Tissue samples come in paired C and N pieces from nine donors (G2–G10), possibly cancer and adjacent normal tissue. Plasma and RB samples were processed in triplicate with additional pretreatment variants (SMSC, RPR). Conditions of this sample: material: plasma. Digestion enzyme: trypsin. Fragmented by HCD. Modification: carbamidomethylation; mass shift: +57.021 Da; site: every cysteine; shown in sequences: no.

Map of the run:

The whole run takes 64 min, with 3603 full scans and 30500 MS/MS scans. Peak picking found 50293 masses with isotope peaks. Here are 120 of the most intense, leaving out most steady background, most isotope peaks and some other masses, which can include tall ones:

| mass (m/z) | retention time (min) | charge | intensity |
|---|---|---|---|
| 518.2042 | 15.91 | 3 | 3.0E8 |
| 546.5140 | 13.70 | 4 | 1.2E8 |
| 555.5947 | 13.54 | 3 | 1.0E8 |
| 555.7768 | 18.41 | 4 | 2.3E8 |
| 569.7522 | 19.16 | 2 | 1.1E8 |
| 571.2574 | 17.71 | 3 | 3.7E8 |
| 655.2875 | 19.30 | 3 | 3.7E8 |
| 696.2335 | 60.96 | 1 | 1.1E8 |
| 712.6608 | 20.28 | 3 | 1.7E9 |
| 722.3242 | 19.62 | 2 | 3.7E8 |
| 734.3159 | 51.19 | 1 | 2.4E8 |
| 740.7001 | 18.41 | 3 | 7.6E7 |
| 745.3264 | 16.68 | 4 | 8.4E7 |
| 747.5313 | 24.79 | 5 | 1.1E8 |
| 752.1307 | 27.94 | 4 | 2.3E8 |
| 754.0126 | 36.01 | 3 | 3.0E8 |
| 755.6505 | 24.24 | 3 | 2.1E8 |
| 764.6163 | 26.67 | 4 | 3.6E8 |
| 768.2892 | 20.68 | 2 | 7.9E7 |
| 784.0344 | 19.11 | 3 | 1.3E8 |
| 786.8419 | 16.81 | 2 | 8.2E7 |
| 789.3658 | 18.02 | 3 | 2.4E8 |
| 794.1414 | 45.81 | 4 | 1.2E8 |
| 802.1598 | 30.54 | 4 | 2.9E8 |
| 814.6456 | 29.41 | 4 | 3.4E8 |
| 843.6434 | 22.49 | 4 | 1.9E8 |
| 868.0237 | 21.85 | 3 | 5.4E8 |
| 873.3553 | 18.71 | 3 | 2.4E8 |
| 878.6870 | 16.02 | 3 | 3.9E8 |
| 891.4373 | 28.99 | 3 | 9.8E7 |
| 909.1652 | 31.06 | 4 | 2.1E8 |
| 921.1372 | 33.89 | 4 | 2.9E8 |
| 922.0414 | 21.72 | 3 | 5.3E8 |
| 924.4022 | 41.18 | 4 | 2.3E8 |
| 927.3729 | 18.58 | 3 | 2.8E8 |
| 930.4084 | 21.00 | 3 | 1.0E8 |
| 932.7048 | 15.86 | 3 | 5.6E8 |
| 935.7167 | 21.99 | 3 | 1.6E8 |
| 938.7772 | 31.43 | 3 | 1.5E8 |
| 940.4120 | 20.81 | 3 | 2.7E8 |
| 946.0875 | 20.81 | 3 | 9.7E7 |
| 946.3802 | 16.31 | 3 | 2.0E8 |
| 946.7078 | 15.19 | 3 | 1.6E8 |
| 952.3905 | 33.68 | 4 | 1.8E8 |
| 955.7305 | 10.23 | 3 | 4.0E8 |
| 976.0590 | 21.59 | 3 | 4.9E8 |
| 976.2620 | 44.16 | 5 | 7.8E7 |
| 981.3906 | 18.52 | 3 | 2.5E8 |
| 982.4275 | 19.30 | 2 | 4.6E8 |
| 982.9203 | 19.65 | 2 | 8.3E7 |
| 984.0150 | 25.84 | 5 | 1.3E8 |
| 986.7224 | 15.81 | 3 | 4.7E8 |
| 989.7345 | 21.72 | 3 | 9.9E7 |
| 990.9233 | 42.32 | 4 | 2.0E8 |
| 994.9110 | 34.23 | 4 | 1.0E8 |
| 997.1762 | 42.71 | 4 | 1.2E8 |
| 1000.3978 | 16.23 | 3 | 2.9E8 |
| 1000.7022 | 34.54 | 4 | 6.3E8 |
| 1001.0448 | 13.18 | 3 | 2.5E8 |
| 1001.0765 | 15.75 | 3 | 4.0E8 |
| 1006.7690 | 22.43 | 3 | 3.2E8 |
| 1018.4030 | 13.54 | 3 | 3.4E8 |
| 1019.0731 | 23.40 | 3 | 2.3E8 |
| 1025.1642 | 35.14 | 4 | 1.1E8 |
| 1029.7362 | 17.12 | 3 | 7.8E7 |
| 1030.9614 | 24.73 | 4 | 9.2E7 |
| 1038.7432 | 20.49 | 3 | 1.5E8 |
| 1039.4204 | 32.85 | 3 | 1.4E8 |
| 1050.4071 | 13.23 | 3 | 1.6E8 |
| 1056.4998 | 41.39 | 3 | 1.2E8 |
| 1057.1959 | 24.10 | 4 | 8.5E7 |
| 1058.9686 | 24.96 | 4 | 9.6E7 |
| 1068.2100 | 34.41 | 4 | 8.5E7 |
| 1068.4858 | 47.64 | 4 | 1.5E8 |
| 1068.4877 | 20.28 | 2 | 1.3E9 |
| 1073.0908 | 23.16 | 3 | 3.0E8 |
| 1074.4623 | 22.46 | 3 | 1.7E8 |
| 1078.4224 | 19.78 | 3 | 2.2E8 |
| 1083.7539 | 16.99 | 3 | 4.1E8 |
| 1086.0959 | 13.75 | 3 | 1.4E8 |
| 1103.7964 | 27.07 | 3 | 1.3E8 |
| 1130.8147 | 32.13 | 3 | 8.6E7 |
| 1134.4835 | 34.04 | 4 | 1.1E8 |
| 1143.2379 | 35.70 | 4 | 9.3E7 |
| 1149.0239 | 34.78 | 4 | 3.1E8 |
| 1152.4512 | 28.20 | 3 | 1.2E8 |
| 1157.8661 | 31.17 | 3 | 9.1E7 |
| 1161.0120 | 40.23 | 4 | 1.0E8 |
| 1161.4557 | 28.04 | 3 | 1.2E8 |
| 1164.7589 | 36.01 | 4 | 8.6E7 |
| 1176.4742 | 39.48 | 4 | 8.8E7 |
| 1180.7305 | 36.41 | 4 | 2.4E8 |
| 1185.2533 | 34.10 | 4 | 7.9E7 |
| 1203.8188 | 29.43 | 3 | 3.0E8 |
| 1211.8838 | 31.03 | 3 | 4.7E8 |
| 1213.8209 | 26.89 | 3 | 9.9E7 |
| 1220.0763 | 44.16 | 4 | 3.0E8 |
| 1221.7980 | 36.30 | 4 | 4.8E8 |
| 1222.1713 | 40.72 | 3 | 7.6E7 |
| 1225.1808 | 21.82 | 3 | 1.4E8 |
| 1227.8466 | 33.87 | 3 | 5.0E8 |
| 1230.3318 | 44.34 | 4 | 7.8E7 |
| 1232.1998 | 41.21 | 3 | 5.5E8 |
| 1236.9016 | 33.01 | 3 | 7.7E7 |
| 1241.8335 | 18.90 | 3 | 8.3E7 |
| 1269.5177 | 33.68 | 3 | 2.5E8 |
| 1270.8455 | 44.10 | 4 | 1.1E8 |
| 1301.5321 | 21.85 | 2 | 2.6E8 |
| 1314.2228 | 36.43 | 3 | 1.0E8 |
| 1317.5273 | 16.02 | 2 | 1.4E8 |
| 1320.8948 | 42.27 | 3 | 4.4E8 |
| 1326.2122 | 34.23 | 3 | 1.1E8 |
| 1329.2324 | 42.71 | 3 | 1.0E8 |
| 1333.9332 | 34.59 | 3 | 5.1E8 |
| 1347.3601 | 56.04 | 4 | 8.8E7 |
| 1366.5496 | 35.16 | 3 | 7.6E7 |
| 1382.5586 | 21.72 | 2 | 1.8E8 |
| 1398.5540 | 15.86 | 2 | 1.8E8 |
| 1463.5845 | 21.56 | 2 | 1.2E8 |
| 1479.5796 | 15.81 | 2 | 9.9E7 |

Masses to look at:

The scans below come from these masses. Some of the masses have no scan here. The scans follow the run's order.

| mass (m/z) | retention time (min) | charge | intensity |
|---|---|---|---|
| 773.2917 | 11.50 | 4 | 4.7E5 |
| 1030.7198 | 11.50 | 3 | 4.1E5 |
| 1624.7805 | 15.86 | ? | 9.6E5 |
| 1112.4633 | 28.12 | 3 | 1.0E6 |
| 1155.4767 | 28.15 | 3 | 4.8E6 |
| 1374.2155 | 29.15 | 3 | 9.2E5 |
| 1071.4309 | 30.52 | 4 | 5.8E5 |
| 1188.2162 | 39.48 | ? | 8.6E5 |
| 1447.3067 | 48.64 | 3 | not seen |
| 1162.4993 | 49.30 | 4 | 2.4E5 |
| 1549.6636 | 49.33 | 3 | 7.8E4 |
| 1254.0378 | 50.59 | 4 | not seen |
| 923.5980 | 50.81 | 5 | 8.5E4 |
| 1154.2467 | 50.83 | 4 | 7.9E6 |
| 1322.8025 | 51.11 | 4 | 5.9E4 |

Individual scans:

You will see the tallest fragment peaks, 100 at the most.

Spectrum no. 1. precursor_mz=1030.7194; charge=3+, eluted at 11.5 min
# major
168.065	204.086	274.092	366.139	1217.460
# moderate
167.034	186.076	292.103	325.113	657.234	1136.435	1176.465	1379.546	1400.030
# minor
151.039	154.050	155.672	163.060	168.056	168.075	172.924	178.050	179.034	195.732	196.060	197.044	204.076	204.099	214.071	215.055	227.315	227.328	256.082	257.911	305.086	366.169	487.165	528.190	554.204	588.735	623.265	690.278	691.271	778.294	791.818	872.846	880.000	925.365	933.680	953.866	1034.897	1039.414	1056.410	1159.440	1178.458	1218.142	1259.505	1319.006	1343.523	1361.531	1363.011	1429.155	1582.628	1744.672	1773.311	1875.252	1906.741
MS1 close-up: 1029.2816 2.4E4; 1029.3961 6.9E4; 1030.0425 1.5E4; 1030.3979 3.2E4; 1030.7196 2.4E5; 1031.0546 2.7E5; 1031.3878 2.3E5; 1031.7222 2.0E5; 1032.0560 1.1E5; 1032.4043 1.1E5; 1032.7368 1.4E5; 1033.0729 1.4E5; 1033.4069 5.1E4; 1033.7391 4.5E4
Fragment annotation:
  168.065 ox HexNAc-2H2O
  186.076 ox HexNAc-H2O
  204.086 ox HexNAc
  274.092 ox NeuAc-H2O
  292.103 ox NeuAc
  366.139 ox HexHexNAc
  528.190 ox Hex2HexNAc
  554.204 y4
  588.735 Y0²⁺
  623.265 b5
  657.234 ox HexHexNAcNeuAc
  690.278 Y1²⁺
  691.271 y5
  778.294 y6
  791.818 Y2²⁺
  872.846 Y3²⁺
  925.365 y7
  953.866 Y4²⁺
  1034.897 Y5²⁺
  1039.414 y8
  1176.465 Y0
  1379.546 Y1
  1582.628 Y2
  1744.672 Y3
  1906.741 Y4
Likeliest peptide: HN[Glycan:HexNAc4Hex5NeuAc1]FSHCCSK (fairly confident, 90%)

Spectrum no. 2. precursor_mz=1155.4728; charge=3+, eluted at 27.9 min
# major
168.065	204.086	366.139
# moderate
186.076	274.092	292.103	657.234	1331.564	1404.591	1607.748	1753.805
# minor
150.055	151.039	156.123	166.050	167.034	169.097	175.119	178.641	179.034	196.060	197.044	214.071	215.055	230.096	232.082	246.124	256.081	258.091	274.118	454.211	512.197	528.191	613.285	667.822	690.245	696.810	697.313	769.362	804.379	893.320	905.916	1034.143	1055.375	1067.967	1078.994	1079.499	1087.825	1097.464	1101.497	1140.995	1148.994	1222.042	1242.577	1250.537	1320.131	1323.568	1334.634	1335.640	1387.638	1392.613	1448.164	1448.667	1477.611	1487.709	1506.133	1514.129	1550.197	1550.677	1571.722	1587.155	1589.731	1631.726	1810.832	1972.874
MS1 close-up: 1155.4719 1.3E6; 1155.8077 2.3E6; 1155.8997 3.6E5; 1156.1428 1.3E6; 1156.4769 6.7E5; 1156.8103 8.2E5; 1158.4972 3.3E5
Fragment annotation: nothing assigned
Likeliest peptide: unidentified

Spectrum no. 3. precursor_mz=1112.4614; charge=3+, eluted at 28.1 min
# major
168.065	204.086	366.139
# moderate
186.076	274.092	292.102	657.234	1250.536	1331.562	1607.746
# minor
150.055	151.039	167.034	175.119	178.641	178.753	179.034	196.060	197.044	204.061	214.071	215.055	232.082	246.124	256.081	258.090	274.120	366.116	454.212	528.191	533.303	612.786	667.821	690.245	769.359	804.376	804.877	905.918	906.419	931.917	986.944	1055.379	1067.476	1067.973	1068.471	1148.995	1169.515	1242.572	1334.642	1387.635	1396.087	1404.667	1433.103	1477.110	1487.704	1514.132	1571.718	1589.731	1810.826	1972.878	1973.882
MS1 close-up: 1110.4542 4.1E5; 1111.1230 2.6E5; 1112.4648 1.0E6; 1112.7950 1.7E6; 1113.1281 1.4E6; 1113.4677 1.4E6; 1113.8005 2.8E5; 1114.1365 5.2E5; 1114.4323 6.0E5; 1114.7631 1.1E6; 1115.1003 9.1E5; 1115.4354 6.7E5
Fragment annotation:
  168.065 ox HexNAc-2H2O
  175.119 y1
  186.076 ox HexNAc-H2O
  204.086 ox HexNAc
  246.124 a2
  274.120 b2
  366.139 ox HexHexNAc
  528.191 ox Hex2HexNAc
  533.303 y5
  804.376 Y1²⁺
  804.877 Y1²⁺+i
  905.918 Y2²⁺
  906.419 Y2²⁺+i
  986.944 Y3²⁺
  1067.973 Y4²⁺
  1068.471 Y4²⁺+i
  1148.995 Y5²⁺
  1404.667 Y0
  1607.746 Y1
  1810.826 Y2
  1972.878 Y3
  1973.882 Y3+i
Likeliest peptide: SWPAVGNCSSALR, glycosylated (about 1931 Da of glycan, composition uncertain) (fairly confident, 90%)

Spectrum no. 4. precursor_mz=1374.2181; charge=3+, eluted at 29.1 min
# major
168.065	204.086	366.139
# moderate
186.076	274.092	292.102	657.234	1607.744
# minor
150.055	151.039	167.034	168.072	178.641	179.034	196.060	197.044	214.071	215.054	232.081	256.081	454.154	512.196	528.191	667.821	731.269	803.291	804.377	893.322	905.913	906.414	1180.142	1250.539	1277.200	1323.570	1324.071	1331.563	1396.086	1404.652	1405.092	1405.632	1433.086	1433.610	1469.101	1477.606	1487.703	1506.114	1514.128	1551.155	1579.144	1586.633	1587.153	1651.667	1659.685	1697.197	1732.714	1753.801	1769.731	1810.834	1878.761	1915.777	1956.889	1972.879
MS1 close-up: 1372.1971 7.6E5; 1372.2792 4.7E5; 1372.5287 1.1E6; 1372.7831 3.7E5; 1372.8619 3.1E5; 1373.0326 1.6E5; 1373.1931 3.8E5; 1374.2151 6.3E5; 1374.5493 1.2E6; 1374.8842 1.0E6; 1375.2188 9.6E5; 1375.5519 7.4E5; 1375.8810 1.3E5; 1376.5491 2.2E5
Fragment annotation: nothing assigned
Likeliest peptide: no peptide assigned

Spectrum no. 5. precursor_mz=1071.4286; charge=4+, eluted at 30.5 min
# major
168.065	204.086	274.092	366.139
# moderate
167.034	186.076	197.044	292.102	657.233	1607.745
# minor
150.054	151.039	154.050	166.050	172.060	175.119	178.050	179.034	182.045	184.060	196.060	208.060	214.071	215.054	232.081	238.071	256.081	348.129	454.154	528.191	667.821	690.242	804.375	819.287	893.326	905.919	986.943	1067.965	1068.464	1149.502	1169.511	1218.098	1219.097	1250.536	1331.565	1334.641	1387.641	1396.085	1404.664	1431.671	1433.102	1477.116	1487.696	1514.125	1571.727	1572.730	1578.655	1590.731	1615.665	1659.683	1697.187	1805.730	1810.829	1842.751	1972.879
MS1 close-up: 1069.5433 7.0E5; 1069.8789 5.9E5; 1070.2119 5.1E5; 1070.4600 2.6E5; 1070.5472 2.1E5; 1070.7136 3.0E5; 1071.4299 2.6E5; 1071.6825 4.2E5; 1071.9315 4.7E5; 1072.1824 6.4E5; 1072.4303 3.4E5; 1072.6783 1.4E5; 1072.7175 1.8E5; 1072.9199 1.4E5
Fragment annotation: nothing assigned
Likeliest peptide: no reliable match

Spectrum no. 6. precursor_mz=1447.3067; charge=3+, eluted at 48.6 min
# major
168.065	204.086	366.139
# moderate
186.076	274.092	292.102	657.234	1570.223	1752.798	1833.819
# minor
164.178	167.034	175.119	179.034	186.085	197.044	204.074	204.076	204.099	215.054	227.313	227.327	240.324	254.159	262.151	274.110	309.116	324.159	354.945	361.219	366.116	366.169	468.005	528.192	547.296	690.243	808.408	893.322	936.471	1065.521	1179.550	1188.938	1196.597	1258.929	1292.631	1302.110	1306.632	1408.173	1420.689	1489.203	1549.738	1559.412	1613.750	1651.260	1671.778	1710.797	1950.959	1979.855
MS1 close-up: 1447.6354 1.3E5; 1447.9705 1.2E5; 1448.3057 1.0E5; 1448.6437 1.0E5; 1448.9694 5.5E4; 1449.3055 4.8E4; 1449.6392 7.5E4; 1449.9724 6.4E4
Fragment annotation:
  168.065 ox HexNAc-2H2O
  175.119 y1
  186.076 ox HexNAc-H2O
  204.086 ox HexNAc
  262.151 y2
  361.219 y3
  366.139 ox HexHexNAc
  528.192 ox Hex2HexNAc
  547.296 y4
  808.408 y6
  936.471 y7
  1065.521 y8
  1179.550 y9
  1292.631 y10
  1306.632 Y1²⁺
  1408.173 Y2²⁺
  1420.689 y11
  1489.203 Y3²⁺
  1549.738 y12
  1570.223 Y4²⁺
  1651.260 Y5²⁺
Likeliest peptide: MLNTSSLLEQLNEQFNWVSR carrying about 1931 Da of N-glycan of unsettled composition (fairly confident, 90%)

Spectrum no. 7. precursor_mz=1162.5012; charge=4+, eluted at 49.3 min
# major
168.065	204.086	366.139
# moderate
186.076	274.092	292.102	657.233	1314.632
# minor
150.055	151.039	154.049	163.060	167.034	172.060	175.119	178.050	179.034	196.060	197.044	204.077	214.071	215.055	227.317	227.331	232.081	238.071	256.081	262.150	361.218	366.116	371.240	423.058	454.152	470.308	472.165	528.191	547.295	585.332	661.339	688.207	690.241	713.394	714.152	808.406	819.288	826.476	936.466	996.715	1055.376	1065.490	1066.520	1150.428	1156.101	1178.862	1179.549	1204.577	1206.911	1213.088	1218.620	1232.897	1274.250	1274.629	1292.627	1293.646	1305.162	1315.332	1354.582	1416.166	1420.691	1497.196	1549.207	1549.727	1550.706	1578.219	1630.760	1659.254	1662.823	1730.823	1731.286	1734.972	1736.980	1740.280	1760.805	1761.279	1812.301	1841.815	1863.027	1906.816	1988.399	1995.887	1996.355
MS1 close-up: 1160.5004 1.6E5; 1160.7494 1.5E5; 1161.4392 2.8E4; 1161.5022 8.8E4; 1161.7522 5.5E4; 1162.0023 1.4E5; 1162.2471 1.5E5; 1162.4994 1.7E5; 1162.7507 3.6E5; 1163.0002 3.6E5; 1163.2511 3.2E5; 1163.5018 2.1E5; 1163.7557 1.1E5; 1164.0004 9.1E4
Fragment annotation:
  168.065 ox HexNAc-2H2O
  175.119 y1
  186.076 ox HexNAc-H2O
  204.086 ox HexNAc
  262.150 y2
  274.092 ox NeuAc-H2O
  292.102 ox NeuAc
  361.218 y3
  366.139 ox HexHexNAc
  528.191 ox Hex2HexNAc
  547.295 y4
  657.233 ox HexHexNAcNeuAc
  661.339 y5
  808.406 y6
  936.466 y7
  1179.549 y9
  1213.088 Y0²⁺
  1274.629 y10-H2O
  1292.627 y10
  1314.632 Y1²⁺
  1416.166 Y2²⁺
  1420.691 y11
  1497.196 Y3²⁺
  1549.727 y12
  1578.219 Y4²⁺
  1659.254 Y5²⁺
  1662.823 y13
Likeliest peptide: M[Oxidation]LNTSSLLEQLNEQFNWVSR carrying about 2222 Da of N-glycan of unsettled composition (fairly confident, 90%)

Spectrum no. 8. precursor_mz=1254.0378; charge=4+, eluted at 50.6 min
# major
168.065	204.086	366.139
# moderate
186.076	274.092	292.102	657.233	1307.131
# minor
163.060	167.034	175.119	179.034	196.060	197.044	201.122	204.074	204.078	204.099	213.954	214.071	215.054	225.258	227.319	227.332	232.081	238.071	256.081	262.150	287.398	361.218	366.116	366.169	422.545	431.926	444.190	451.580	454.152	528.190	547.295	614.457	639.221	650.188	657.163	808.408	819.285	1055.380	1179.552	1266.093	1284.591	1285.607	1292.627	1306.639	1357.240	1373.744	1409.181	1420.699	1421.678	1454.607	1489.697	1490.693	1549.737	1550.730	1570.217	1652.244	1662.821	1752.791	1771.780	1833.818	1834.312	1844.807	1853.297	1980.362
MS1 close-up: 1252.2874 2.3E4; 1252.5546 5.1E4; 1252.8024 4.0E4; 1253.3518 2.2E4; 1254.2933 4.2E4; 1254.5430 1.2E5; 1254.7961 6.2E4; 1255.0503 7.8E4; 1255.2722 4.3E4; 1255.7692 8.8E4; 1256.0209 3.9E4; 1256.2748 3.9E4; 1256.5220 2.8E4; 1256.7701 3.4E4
Fragment annotation:
  168.065 ox HexNAc-2H2O
  175.119 y1
  186.076 ox HexNAc-H2O
  201.122 SL internal
  204.086 ox HexNAc
  262.150 y2
  274.092 ox NeuAc-H2O
  292.102 ox NeuAc
  361.218 y3
  366.139 ox HexHexNAc
  528.190 ox Hex2HexNAc
  547.295 y4
  657.233 ox HexHexNAcNeuAc
  808.408 y6
  1179.552 y9
  1292.627 y10
  1306.639 Y1²⁺
  1307.131 Y1²⁺+i
  1420.699 y11
  1549.737 y12
  1550.730 y12+i
  1570.217 Y4²⁺
  1662.821 y13
Likeliest peptide: MLN[Glycan:HexNAc5Hex8NeuAc1]TSSLLEQLNEQFNWVSR as its M+1 isotope (fairly confident, 90%)

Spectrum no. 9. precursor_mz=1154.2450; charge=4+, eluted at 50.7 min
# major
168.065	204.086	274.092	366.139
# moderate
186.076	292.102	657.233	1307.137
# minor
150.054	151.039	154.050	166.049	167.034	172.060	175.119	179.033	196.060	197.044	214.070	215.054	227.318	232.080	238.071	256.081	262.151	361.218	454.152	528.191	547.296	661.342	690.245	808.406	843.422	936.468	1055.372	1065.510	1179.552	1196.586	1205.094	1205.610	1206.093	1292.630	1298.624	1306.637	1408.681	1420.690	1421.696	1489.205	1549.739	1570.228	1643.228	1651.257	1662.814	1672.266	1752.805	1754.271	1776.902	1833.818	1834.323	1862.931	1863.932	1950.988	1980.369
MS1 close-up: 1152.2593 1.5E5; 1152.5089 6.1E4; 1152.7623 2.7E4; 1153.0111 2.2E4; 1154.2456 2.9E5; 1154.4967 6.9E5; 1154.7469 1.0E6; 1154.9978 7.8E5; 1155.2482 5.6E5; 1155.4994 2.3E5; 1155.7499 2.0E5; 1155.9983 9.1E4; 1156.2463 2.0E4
Fragment annotation:
  168.065 ox HexNAc-2H2O
  175.119 y1
  186.076 ox HexNAc-H2O
  204.086 ox HexNAc
  262.151 y2
  274.092 ox NeuAc-H2O
  292.102 ox NeuAc
  361.218 y3
  366.139 ox HexHexNAc
  528.191 ox Hex2HexNAc
  547.296 y4
  657.233 ox HexHexNAcNeuAc
  661.342 y5
  808.406 y6
  843.422 b8-NH3
  936.468 y7
  1065.510 y8
  1179.552 y9
  1205.094 Y0²⁺
  1292.630 y10
  1306.637 Y1²⁺
  1307.137 Y1²⁺+i
  1420.690 y11
  1421.696 y11+i
  1489.205 Y3²⁺
  1549.739 y12
  1570.228 Y4²⁺
  1651.257 Y5²⁺
  1662.814 y13
Likeliest peptide: MLN[Glycan:HexNAc4Hex5NeuAc2]TSSLLEQLNEQFNWVSR (fairly confident, 90%)

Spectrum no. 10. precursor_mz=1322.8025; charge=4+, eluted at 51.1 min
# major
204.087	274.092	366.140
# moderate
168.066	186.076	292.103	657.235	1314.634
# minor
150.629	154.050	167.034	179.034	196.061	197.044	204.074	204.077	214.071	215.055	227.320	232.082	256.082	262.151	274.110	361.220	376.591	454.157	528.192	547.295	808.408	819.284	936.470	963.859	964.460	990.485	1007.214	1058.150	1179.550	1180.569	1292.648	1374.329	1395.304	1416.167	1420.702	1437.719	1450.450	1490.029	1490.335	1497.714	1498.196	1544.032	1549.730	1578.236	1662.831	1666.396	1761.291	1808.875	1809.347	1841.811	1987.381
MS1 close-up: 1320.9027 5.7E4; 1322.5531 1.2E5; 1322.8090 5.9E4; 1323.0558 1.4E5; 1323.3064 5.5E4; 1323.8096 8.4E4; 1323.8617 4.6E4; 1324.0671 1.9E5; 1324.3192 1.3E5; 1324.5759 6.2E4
Fragment annotation:
  168.066 ox HexNAc-2H2O
  186.076 ox HexNAc-H2O
  204.087 ox HexNAc
  262.151 y2
  274.092 ox NeuAc-H2O
  292.103 ox NeuAc
  361.220 y3
  366.140 ox HexHexNAc
  528.192 ox Hex2HexNAc
  547.295 y4
  657.235 ox HexHexNAcNeuAc
  808.408 y6
  936.470 y7
  1179.550 y9
  1292.648 y10
  1314.634 Y1²⁺
  1416.167 Y2²⁺
  1420.702 y11
  1549.730 y12
  1578.236 Y4²⁺
  1662.831 y13
Likeliest peptide: M[Oxidation]LN[Glycan:HexNAc5Hex6NeuAc3]TSSLLEQLNEQFNWVSR as its M+2 isotope (fairly confident, 90%)

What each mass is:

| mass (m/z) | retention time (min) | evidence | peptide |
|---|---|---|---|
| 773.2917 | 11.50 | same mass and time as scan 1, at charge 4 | HN[Glycan:HexNAc4Hex5NeuAc1]FSHCCSK |
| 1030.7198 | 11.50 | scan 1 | HN[Glycan:HexNAc4Hex5NeuAc1]FSHCCSK |
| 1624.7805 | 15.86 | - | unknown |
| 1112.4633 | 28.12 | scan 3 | SWPAVGNCSSALR carrying about 1931 Da of N-glycan of unsettled composition |
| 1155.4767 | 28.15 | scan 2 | unknown |
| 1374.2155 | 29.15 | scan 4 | unknown |
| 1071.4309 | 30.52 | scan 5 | unknown |
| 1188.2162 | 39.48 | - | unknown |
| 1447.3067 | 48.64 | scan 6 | MLNTSSLLEQLNEQFNWVSR plus an N-glycan near 1931 Da; its composition is open |
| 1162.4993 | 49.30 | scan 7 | M[Oxidation]LNTSSLLEQLNEQFNWVSR carrying about 2222 Da of N-glycan of unsettled composition |
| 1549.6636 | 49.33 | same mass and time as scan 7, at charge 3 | M[Oxidation]LNTSSLLEQLNEQFNWVSR carrying about 2222 Da of N-glycan of unsettled composition |
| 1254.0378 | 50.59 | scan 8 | MLN[Glycan:HexNAc5Hex8NeuAc1]TSSLLEQLNEQFNWVSR as its M+1 isotope |
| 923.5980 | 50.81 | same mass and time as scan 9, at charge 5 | MLN[Glycan:HexNAc4Hex5NeuAc2]TSSLLEQLNEQFNWVSR |
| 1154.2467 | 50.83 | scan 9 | MLN[Glycan:HexNAc4Hex5NeuAc2]TSSLLEQLNEQFNWVSR |
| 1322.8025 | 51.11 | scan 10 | M[Oxidation]LN[Glycan:HexNAc5Hex6NeuAc3]TSSLLEQLNEQFNWVSR as its M+2 isotope |